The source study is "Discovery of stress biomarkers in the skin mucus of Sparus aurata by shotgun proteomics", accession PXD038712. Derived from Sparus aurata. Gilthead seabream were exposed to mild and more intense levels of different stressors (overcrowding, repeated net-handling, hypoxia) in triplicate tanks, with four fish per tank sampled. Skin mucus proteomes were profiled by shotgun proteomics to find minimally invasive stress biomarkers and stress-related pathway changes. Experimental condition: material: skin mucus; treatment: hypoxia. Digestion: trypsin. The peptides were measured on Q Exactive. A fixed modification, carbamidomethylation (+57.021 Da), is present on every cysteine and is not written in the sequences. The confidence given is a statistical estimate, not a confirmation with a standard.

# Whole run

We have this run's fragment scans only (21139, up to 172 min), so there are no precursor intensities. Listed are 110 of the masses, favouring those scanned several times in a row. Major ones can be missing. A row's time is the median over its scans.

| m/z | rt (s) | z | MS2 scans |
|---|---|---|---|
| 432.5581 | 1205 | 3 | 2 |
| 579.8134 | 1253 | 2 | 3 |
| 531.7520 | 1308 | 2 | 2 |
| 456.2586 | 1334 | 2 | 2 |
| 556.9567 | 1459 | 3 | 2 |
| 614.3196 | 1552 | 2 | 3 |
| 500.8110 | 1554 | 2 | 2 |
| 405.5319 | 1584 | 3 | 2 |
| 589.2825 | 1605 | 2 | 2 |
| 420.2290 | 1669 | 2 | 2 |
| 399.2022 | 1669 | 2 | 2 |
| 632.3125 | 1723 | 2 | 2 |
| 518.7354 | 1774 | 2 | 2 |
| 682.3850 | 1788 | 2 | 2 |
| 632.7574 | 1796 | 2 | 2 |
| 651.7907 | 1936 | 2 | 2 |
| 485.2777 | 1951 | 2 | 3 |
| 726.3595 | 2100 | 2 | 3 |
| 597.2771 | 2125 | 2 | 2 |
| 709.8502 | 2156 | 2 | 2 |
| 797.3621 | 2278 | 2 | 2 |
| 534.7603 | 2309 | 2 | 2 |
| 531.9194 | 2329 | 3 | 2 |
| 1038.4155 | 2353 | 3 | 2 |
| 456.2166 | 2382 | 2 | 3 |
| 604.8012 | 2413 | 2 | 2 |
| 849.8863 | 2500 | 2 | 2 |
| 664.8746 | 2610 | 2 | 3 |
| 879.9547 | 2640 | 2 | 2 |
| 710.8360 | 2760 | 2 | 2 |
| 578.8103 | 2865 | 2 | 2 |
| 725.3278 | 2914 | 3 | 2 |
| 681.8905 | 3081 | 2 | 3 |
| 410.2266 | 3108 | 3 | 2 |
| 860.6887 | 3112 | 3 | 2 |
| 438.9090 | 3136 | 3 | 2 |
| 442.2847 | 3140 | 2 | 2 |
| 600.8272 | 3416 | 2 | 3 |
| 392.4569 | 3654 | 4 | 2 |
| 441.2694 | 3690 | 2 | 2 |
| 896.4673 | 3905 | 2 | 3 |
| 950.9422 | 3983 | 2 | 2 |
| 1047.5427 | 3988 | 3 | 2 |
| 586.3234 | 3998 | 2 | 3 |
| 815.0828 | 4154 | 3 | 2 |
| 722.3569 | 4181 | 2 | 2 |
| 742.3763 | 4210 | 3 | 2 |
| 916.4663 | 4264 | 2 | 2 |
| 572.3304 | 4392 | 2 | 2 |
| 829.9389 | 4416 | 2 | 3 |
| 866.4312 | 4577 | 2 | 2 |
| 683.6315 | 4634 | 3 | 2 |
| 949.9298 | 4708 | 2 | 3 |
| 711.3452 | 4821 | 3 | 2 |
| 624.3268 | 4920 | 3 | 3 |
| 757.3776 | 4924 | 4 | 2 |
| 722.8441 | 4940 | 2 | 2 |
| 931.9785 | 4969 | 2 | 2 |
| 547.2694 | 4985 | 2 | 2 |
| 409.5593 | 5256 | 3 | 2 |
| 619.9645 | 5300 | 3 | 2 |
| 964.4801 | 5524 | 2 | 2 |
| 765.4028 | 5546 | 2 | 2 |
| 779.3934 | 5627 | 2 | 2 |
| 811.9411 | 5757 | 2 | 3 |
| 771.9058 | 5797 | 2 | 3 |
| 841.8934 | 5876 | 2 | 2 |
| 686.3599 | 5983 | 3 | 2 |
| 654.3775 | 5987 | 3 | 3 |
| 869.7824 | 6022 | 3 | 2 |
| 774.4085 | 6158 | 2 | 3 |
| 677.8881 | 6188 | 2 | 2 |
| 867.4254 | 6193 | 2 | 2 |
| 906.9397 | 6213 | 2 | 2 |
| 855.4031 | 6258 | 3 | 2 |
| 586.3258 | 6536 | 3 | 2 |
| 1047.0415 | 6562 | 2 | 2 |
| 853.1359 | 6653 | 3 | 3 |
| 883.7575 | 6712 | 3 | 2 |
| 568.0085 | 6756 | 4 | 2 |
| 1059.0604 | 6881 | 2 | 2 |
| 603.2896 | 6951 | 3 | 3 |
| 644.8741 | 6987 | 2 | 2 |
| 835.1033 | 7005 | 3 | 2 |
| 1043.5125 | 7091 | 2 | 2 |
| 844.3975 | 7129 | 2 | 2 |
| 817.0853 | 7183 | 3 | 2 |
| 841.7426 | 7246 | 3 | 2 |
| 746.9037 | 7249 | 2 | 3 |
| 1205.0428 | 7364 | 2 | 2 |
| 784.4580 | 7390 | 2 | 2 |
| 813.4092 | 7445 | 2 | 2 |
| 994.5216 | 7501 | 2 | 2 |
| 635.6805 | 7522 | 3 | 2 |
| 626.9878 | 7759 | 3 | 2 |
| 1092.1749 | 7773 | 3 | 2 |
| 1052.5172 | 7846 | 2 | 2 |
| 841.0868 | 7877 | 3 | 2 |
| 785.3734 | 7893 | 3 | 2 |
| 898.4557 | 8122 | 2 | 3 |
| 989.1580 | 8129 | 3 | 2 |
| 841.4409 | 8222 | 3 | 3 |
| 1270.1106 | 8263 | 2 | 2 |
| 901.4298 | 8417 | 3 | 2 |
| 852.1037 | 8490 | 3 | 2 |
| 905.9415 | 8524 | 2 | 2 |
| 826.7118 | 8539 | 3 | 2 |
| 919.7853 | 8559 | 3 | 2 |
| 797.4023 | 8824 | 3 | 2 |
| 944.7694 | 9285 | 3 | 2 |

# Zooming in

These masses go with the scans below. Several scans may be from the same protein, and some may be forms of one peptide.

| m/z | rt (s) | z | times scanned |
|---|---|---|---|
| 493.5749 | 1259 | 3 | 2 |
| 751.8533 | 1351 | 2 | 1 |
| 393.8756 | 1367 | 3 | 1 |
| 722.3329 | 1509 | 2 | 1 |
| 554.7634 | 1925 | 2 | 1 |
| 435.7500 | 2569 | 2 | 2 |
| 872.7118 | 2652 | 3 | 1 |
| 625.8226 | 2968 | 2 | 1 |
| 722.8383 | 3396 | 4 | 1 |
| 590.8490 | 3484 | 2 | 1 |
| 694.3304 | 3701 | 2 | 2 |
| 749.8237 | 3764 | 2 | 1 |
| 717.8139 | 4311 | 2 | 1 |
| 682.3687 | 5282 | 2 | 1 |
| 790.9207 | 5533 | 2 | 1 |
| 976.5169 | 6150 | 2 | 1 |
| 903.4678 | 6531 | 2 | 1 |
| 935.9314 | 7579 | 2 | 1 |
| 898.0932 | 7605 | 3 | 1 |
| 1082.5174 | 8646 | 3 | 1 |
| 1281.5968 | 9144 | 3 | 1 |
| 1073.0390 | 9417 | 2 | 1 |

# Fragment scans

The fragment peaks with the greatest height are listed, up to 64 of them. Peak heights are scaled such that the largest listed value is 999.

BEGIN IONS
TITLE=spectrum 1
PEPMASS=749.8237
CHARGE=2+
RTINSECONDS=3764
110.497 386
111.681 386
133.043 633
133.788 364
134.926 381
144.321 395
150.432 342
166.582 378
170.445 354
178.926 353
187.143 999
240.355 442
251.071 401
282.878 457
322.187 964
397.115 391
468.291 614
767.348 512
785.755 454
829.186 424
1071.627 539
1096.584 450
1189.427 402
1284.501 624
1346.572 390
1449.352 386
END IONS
Rank 1: TLCDNQGCLDFR (very likely, 90%)
Identified fragments:
y(2) 322.19
y(6) 767.35
y(10) 1284.50
a(2) 187.14
Imm-C(cam) 133.04

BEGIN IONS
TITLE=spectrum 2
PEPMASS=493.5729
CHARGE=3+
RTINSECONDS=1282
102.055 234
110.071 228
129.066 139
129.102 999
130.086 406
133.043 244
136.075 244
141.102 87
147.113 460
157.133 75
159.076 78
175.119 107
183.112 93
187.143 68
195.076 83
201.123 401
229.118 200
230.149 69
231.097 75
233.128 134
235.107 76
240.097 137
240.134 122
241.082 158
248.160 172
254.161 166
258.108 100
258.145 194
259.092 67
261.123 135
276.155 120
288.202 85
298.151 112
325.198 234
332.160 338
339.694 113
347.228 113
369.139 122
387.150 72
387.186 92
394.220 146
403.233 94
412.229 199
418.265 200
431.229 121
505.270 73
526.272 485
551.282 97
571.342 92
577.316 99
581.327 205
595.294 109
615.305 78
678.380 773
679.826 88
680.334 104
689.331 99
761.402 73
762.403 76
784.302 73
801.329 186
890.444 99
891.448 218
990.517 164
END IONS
Rank 1: RPASNCDPYAVTK (near certain, 99%)
Identified fragments:
y(1) 147.11
y(2) 248.16
y(3) 347.23
y(4) 418.27
y(5) 581.33
y(6) 678.38
y(6) 2+ 339.69
b(2) 254.16
b(3) 325.20
b(4) 412.23
b(5) 526.27
b(7) 801.33
y(1)-H2O 129.10
y(1)-NH3 130.09
y(2)-H2O 230.15
y(4)-NH3 2+ 201.12
b(4)-H2O 394.22
b(7)-NH3 784.30
internal AS 159.08
internal PY-CO 233.13
internal YA 235.11
internal PY 261.12
internal PYA 332.16
internal PYAV 431.23
Imm-C(cam) 133.04
Imm-Y 136.08

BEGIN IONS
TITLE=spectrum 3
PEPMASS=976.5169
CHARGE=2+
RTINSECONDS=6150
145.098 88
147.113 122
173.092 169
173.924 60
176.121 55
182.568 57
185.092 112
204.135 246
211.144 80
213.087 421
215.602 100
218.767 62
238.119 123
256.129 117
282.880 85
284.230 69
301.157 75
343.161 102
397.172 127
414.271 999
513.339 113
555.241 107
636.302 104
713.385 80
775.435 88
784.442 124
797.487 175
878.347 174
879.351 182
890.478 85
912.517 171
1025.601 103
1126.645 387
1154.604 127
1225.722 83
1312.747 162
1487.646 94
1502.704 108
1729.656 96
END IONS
Rank 1: TAPDPSASVTLDGVQVPLGK (near certain, 99%)
Identified fragments:
y(1) 147.11
y(2) 204.14
y(4) 414.27
y(5) 513.34
y(8) 797.49
y(9) 912.52
y(10) 1025.60
y(11) 1126.65
y(12) 1225.72
y(13) 1312.75
y(16) 2+ 784.44
y(18) 2+ 890.48
b(2) 173.09
y(16)-H2O 2+ 775.44
a(2) 145.10
internal PS 185.09
internal PL 211.14
internal PD 213.09
internal PSA-H2O 238.12
internal PSA 256.13
internal PSAS 343.16
internal PDPS 397.17
internal PDPSAS 555.24

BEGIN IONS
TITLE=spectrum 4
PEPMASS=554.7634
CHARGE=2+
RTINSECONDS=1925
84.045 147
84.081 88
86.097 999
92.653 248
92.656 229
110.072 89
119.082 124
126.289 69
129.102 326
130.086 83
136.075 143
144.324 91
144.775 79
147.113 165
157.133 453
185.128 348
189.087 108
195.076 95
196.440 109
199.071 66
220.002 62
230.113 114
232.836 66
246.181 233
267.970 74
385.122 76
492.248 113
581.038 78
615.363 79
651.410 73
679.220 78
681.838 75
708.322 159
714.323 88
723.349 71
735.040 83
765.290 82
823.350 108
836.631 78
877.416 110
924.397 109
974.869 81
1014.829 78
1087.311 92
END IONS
Rank 1: LATDTDMDVK (near certain, 99%)
Identified fragments:
y(1) 147.11
y(2) 246.18
y(4) 492.25
y(6) 708.32
y(7) 823.35
y(8) 924.40
b(2) 185.13
y(1)-H2O 129.10
y(1)-NH3 130.09
a(2) 157.13
Imm-K-NH3 84.08
Imm-L/I 86.10

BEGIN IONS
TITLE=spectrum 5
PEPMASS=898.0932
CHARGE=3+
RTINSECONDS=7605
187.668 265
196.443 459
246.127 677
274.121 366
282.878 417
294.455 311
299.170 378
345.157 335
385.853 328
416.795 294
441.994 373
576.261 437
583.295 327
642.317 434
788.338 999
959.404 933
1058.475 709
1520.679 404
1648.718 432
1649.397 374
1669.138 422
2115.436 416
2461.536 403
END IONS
Rank 1: CIAPVTMSDVVLGQYVGNPDGEGDAK (very likely, 90%)
Identified fragments:
y(6) 576.26
y(8) 788.34
y(10) 959.40
y(11) 1058.48
b(2) 274.12
b(3) 345.16
b(6) 642.32
a(2) 246.13
internal LGQ 299.17

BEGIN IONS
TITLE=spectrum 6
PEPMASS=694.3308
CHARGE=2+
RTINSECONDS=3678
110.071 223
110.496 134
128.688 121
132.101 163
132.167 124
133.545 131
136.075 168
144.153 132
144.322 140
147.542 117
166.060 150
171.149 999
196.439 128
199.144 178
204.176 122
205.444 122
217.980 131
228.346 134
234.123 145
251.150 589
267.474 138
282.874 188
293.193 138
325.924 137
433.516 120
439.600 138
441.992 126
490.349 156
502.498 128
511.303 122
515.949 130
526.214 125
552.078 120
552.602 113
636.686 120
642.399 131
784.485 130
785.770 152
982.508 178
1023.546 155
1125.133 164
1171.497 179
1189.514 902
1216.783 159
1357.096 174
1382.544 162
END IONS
Rank 1: VVLACCSEFFR (toss-up, 60%)
Identified fragments:
y(9) 1189.51
b(2) 199.14
y(9)-H2O 1171.50
a(2) 171.15

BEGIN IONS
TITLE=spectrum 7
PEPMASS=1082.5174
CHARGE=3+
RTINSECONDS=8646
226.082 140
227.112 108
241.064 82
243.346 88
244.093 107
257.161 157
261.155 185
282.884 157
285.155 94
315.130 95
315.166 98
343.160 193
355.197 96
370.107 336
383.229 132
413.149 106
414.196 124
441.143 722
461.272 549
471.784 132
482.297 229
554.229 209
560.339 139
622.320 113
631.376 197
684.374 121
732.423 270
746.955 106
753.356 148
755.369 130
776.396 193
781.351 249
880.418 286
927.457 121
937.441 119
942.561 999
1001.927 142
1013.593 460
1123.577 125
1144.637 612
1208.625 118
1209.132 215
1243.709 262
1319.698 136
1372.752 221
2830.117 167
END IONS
Rank 1: AGGVEFGYVGFGGGMGGGMANEVMAPITAVTVNK (very likely, 90%)
Identified fragments:
y(2) 261.16
y(4) 461.27
y(5) 560.34
y(6) 631.38
y(7) 732.42
y(9) 942.56
y(9) 2+ 471.78
y(10) 1013.59
y(11) 1144.64
y(12) 1243.71
y(13) 1372.75
b(4) 285.16
b(5) 414.20
b(8) 781.35
b(9) 880.42
b(10) 937.44
a(4) 257.16
a(8) 753.36
internal NE-H2O 226.08
internal NE 244.09
internal ANE 315.13
internal TVN 315.17
internal NEV 343.16
internal APIT 383.23
internal PITAV 482.30

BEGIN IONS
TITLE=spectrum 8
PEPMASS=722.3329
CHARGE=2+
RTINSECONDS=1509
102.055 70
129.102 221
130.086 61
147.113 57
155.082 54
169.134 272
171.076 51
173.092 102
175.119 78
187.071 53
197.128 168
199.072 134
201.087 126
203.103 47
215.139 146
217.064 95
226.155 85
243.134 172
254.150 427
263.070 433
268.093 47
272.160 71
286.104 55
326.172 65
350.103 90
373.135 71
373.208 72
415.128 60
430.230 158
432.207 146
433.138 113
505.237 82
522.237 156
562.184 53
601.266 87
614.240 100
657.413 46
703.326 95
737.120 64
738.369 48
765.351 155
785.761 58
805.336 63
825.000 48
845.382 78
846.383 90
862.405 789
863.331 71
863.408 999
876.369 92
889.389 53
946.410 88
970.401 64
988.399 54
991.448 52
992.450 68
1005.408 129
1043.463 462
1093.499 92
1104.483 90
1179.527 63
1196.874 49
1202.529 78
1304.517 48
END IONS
Rank 1: LEPVEADEGNENK (very likely, 90%)
Identified fragments:
y(1) 147.11
y(7) 805.34
y(8) 876.37
y(9) 1005.41
y(10) 1104.48
y(11) 2+ 601.27
b(2) 243.13
y(1)-H2O 129.10
y(1)-NH3 130.09
y(9)-NH3 988.40
a(2) 215.14
Imm-E 102.06
Probable second peptide in the scan: M(ox)DSTEPPYSENR (2+), giving y(1) 175.12, b(2) 263.07, b(3) 350.10, y(4) 505.24, y(6) 765.35, y(7) 862.41, y(8) 991.45, y(10) 1179.53

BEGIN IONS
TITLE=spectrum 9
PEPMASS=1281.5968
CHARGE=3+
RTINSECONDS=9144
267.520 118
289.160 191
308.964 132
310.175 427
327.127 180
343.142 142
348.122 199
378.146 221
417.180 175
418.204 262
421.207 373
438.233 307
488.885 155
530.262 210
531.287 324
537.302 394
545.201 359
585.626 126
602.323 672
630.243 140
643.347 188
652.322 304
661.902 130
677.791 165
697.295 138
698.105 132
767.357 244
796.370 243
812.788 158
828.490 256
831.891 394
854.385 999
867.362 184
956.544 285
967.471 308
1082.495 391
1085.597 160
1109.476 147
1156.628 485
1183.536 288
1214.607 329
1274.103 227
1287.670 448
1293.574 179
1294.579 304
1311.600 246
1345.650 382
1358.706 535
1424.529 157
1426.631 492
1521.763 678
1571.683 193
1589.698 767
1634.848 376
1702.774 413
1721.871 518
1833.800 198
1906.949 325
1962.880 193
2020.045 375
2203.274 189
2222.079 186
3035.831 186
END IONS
Rank 1: MIGDLLNEQSLMYTALSEMIYDQTDISDDVQYK (near certain, 99%)
Identified fragments:
y(2) 310.18
y(3) 438.23
y(4) 537.30
y(5) 652.32
y(6) 767.36
y(7) 854.39
y(8) 967.47
y(9) 1082.50
y(10) 1183.54
y(11) 1311.60
y(12) 1426.63
y(13) 1589.70
y(14) 1702.77
y(15) 1833.80
b(4) 417.18
b(5) 530.26
b(6) 643.35
b(11) 1214.61
b(12) 1345.65
y(3)-NH3 421.21
y(11)-NH3 1294.58
y(13)-H2O 1571.68
internal SEM 348.12

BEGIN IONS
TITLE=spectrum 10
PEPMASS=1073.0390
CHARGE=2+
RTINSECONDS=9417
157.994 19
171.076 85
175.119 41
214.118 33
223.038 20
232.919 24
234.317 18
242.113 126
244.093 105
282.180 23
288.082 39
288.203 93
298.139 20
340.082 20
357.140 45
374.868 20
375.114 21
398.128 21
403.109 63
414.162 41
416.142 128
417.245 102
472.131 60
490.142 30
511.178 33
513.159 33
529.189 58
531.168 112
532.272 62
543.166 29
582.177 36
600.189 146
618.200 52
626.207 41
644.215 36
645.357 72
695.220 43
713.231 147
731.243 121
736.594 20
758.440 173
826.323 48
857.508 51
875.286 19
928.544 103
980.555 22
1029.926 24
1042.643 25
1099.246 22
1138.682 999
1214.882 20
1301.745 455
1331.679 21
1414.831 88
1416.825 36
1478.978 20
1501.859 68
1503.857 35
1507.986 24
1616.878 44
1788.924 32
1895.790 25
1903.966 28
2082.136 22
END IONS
Rank 1: (ac)-AGADGDDSLYPIAVLIDELR (near certain, 99%)
Identified fragments:
y(1) 175.12
y(2) 288.20
y(3) 417.25
y(4) 532.27
y(5) 645.36
y(6) 758.44
y(7) 857.51
y(8) 928.54
y(10) 1138.68
y(11) 1301.75
y(12) 1414.83
y(13) 1501.86
y(14) 1616.88
y(16) 1788.92
y(17) 1903.97
b(2) 171.08
b(3) 242.11
b(4) 357.14
b(5) 414.16
b(6) 529.19
b(7) 644.22
b(8) 731.24
b(6)-H2O 511.18
b(7)-H2O 626.21
b(8)-H2O 713.23
b(9)-H2O 826.32
a(3) 214.12
internal GAD 244.09
internal PIA 282.18
internal DGD 288.08
internal GDDS 375.11
internal DGDD 403.11

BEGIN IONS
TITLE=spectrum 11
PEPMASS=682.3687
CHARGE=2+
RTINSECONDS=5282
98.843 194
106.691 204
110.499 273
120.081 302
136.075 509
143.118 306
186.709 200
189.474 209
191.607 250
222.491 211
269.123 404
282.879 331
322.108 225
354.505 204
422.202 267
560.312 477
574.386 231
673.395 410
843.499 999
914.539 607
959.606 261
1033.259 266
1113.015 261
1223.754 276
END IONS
Rank 1: ATNYAGILSQGLR (very likely, 90%)
Identified fragments:
y(5) 560.31
y(6) 673.40
y(8) 843.50
y(9) 914.54
b(3)-H2O 269.12
Imm-Y 136.08

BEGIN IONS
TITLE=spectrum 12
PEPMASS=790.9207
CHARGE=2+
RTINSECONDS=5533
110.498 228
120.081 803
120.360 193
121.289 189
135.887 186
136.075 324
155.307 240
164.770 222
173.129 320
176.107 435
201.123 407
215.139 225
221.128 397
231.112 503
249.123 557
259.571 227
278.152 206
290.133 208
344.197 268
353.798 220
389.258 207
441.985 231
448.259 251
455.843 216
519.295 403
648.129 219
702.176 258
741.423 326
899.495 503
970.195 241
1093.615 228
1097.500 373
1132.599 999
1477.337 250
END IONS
Rank 1: FTISPSTTQVAGIMK (very likely, 90%)
Identified fragments:
y(2) 278.15
y(4) 448.26
y(5) 519.30
y(11) 1132.60
b(2) 249.12
b(2)-H2O 231.11
b(3)-H2O 344.20
a(2) 221.13
internal STT 290.13
Imm-F 120.08

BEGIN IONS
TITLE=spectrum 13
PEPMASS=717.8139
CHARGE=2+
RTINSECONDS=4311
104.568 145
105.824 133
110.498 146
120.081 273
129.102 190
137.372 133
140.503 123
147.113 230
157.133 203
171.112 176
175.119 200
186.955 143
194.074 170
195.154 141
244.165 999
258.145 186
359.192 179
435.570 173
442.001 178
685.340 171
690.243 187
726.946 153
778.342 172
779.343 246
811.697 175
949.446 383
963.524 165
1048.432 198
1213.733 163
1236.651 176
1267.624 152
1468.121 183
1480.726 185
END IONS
Rank 1: SGLEEDCVWDPK (very likely, 90%)
Identified fragments:
y(1) 147.11
y(2) 244.17
y(3) 359.19
y(8) 1048.43
b(3) 258.15
y(1)-H2O 129.10

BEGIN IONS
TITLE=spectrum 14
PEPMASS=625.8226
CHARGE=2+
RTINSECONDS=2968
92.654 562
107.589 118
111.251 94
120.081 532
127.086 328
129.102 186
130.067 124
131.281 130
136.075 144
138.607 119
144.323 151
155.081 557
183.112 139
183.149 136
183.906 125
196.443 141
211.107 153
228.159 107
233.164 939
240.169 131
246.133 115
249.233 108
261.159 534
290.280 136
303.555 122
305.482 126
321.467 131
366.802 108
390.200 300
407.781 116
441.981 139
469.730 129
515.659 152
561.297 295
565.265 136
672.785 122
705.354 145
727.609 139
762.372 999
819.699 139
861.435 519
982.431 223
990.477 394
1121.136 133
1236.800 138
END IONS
Rank 1: LFEVGGSPSTTR (very likely, 90%)
Identified fragments:
y(5) 561.30
y(7) 705.35
y(8) 762.37
y(9) 861.44
y(10) 990.48
b(2) 261.16
b(3) 390.20
a(2) 233.16
Imm-F 120.08

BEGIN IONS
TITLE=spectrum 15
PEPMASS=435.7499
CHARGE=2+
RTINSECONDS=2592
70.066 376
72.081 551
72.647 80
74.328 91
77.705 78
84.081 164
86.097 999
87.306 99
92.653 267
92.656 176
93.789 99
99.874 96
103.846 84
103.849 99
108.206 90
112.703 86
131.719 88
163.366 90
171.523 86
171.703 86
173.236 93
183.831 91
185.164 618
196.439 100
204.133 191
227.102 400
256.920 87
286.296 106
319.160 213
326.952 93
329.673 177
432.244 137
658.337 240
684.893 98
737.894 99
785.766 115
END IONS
Rank 1: none found

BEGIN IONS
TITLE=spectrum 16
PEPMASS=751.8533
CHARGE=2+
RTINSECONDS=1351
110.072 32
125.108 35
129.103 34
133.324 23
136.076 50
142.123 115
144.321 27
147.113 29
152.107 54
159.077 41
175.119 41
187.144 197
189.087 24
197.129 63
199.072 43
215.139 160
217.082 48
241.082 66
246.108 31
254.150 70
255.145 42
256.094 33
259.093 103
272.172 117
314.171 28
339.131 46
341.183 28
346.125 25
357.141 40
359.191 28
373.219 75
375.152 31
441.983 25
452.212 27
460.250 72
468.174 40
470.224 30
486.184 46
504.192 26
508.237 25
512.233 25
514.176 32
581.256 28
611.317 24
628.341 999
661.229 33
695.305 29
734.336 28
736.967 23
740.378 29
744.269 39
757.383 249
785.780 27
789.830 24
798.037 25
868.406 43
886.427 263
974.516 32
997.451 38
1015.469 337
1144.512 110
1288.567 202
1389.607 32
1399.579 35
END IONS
Rank 1: LTGSEEEEPASTPR (near certain, 99%)
Identified fragments:
y(1) 175.12
y(2) 272.17
y(3) 373.22
y(4) 460.25
y(6) 628.34
y(7) 757.38
y(8) 886.43
y(9) 1015.47
y(9) 2+ 508.24
y(10) 1144.51
y(12) 1288.57
y(13) 1389.61
y(13) 2+ 695.31
b(2) 215.14
b(4) 359.19
y(2)-NH3 255.15
y(6)-NH3 611.32
y(9)-H2O 997.45
b(2)-H2O 197.13
b(3)-H2O 254.15
b(4)-H2O 341.18
b(5)-H2O 470.22
a(2) 187.14
internal TG 159.08
internal ST 189.09
internal SE-H2O 199.07
internal SE 217.08
internal EE-H2O 241.08
internal TGS 246.11
internal EE 259.09
internal SEE 346.13
internal TGSE 375.15

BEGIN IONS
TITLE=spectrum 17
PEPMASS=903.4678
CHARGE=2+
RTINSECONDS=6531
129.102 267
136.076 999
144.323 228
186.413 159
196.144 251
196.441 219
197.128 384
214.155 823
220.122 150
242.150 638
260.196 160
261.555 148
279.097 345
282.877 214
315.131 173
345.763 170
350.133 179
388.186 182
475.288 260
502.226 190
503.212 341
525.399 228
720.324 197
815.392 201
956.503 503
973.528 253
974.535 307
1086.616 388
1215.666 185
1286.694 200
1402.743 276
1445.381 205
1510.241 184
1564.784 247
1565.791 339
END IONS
Rank 1: QIYDAEIQELQSQIK (near certain, 99%)
Identified fragments:
y(2) 260.20
y(4) 475.29
y(8) 973.53
y(9) 1086.62
y(10) 1215.67
y(11) 1286.69
y(13) 1564.78
b(2) 242.15
b(6) 720.32
y(1)-H2O 129.10
y(8)-NH3 956.50
b(3)-NH3 388.19
b(4)-H2O 502.23
b(4)-NH3 503.21
b(7)-H2O 815.39
a(2) 214.16
internal YD 279.10
internal YDA 350.13
Imm-Y 136.08
y(8) M+1 974.54
y(13) M+1 1565.79

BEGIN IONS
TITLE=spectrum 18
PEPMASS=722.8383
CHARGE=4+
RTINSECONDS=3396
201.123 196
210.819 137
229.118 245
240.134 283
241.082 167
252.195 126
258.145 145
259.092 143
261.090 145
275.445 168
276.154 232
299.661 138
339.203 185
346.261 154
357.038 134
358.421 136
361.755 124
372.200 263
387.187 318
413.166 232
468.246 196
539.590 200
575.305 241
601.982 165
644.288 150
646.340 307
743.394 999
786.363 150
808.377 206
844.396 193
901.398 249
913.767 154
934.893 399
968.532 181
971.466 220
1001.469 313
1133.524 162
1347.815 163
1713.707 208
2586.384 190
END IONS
Rank 1: VEEKQEEVKEEEQAAMEEPAAVEEK (very likely, 90%)
Identified fragments:
y(2) 276.15
y(5) 575.31
y(6) 646.34
y(7) 743.39
y(7) 2+ 372.20
y(9) 1001.47
y(22) 3+ 844.40
b(2) 229.12
b(8) 971.47
y(2)-H2O 258.15
y(3)-H2O 387.19
b(4)-H2O 468.25
a(2) 201.12
internal PAA 240.13
internal EE-H2O 241.08
internal EE 259.09
internal ME 261.09
internal PAAV 339.20

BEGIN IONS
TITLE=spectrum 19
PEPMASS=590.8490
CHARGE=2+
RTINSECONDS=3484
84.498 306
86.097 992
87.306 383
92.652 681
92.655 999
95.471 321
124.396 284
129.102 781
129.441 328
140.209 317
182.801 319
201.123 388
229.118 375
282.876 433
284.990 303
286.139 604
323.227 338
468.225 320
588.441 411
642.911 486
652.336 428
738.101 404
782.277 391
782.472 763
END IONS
Rank 1: DIGLPLEAKPK (very likely, 90%)
Identified fragments:
y(7) 782.47
b(2) 229.12
b(3) 286.14
y(1)-H2O 129.10
a(2) 201.12
Imm-L/I 86.10

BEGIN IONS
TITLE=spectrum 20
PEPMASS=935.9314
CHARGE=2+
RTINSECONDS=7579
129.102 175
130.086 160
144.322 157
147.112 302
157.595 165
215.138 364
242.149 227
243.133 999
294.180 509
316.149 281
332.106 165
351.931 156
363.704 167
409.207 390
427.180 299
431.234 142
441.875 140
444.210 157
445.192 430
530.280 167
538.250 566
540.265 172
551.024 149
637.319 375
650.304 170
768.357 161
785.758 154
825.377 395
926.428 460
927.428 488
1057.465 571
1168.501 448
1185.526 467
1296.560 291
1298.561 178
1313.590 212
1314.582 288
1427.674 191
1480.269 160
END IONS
Rank 1: LESDLQQMTGMVEDFK (near certain, 99%)
Identified fragments:
y(1) 147.11
y(2) 294.18
y(3) 409.21
y(4) 538.25
y(5) 637.32
y(6) 768.36
y(7) 825.38
y(8) 926.43
y(9) 1057.47
y(10) 1185.53
y(11) 1313.59
b(2) 243.13
b(4) 445.19
y(1)-H2O 129.10
y(1)-NH3 130.09
y(10)-NH3 1168.50
y(11)-NH3 1296.56
b(4)-H2O 427.18
b(5)-H2O 540.27
a(2) 215.14
internal LQ 242.15
internal SDL 316.15
internal ESD 332.11
internal SDLQ 444.21
y(8) M+1 927.43
y(11) M+1 1314.58

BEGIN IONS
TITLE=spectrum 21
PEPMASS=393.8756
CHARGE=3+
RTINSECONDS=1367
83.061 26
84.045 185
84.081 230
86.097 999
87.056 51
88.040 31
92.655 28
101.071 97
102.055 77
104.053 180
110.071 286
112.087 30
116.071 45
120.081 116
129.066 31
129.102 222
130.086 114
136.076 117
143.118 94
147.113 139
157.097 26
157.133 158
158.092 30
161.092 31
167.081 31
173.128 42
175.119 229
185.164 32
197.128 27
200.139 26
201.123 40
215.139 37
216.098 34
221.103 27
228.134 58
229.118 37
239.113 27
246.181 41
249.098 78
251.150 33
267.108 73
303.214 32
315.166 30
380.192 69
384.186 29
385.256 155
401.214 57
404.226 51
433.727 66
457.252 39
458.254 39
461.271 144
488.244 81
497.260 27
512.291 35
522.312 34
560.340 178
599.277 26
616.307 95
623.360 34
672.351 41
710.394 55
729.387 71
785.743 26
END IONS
Rank 1: ALEHLQSPER (near certain, 99%)
Identified fragments:
y(1) 175.12
y(3) 401.21
y(4) 488.24
y(5) 616.31
y(6) 729.39
y(7) 2+ 433.73
y(1)-NH3 158.09
y(3)-NH3 384.19
y(5)-NH3 599.28
a(2) 157.13
internal LEH 380.19
Imm-E-H2O 84.05
Imm-L/I 86.10
Imm-Q 101.07
Imm-E 102.06
Imm-H 110.07
Imm-R-NH3 112.09

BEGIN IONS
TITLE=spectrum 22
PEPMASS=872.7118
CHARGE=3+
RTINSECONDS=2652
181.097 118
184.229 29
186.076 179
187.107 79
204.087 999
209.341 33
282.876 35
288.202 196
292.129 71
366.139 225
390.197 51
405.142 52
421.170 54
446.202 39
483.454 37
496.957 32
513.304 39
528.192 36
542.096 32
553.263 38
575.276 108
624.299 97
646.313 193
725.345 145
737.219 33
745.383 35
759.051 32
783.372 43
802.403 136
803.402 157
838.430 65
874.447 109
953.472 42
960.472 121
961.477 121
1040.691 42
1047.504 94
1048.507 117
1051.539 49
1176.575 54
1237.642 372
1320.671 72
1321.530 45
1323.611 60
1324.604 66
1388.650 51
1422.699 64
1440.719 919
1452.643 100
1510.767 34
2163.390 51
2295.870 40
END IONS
Rank 1: SVVN(HexNAc2Hex6)ITAYNEK (very likely, 90%)
Identified fragments:
y(3) 390.20
y(4) 553.26
y(5) 624.30
y(6) 725.35
y(7) 838.43
y(9) 1051.54
b(2) 187.11
b(5) 513.30
ox HexNAc-H2O 186.08
ox HexNAc 204.09
ox HexHexNAc 366.14
ox Hex2HexNAc 528.19
Y0 1237.64
Y1 1440.72

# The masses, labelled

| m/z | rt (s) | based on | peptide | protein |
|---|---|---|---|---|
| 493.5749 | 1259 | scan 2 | RPASNCDPYAVTK | Glutamine synthetase (A0A671YVC0) |
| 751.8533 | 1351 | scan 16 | LTGSEEEEPASTPR | NUP160 |
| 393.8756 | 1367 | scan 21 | ALEHLQSPER | NUP160 |
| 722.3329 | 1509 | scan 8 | LEPVEADEGNENK | DHPS |
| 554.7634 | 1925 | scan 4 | LATDTDMDVK | PPP2R1B |
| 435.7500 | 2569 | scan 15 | not assigned | - |
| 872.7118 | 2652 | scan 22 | SVVN(HexNAc2Hex6)ITAYNEK | CTSH |
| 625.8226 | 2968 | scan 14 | LFEVGGSPSTTR | Serine/threonine-protein phosphatase (A0A671XG56) |
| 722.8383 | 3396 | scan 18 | VEEKQEEVKEEEQAAMEEPAAVEEK | Keratin, type II cytoskeletal 8-like (A0A671XHD7) (or a close relative) |
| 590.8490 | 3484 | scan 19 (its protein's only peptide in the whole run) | DIGLPLEAKPK | EDF1 (rests on one peptide) |
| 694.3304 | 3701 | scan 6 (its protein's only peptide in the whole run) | VVLACCSEFFR (uncertain) | ZBTB44, if the peptide is right (rests on one peptide) |
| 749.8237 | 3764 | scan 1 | TLCDNQGCLDFR | PARP12 |
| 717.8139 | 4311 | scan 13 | SGLEEDCVWDPK | Uncharacterized LOC115575854 (A0A671XHW8) |
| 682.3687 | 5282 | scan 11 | ATNYAGILSQGLR | PARP1 |
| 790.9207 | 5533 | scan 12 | FTISPSTTQVAGIMK | CAPZA2 |
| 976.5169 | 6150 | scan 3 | TAPDPSASVTLDGVQVPLGK | PARP1 |
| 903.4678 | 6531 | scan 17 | QIYDAEIQELQSQIK | Keratin, type II cytoskeletal 8-like (A0A671XHD7) (or a close relative) |
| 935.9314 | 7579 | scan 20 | LESDLQQMTGMVEDFK | Keratin, type II cytoskeletal 8-like (A0A671XHD7) (or a close relative) |
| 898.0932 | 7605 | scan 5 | CIAPVTMSDVVLGQYVGNPDGEGDAK | G6PD |
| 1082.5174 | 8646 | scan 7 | AGGVEFGYVGFGGGMGGGMANEVMAPITAVTVNK | Keratin, type II cytoskeletal 8-like (A0A671XHD7) (or a close relative) |
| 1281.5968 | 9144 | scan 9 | MIGDLLNEQSLMYTALSEMIYDQTDISDDVQYK | Amine oxidase (A0A671U7Z9) |
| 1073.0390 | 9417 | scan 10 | (ac)-AGADGDDSLYPIAVLIDELR | PPP2R1B |

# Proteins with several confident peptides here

- Scans 3 and 11: 2 peptides of Poly [ADP-ribose] polymerase (PARP1, A0A671XE96). These scans cover residues 866-878 and 954-973 of its 1014 residues.
- Scans 4 and 10: 2 peptides of Protein phosphatase 2, regulatory subunit A, beta b (PPP2R1B, A0A671WJ40). These scans cover residues 2-21 and 567-576 of its 589 residues.
- Scans 7, 17, 18 and 20: 4 peptides of Keratin, type II cytoskeletal 8-like (LOC115583920, A0A671XHD7). These scans cover residues 106-139, 230-245, 295-309 and 574-598 of its 613 residues.
- Scans 16 and 21: 2 peptides of Nucleoporin 160 (NUP160, A0A671XY80). These scans cover residues 618-627 and 936-949 of its 1372 residues.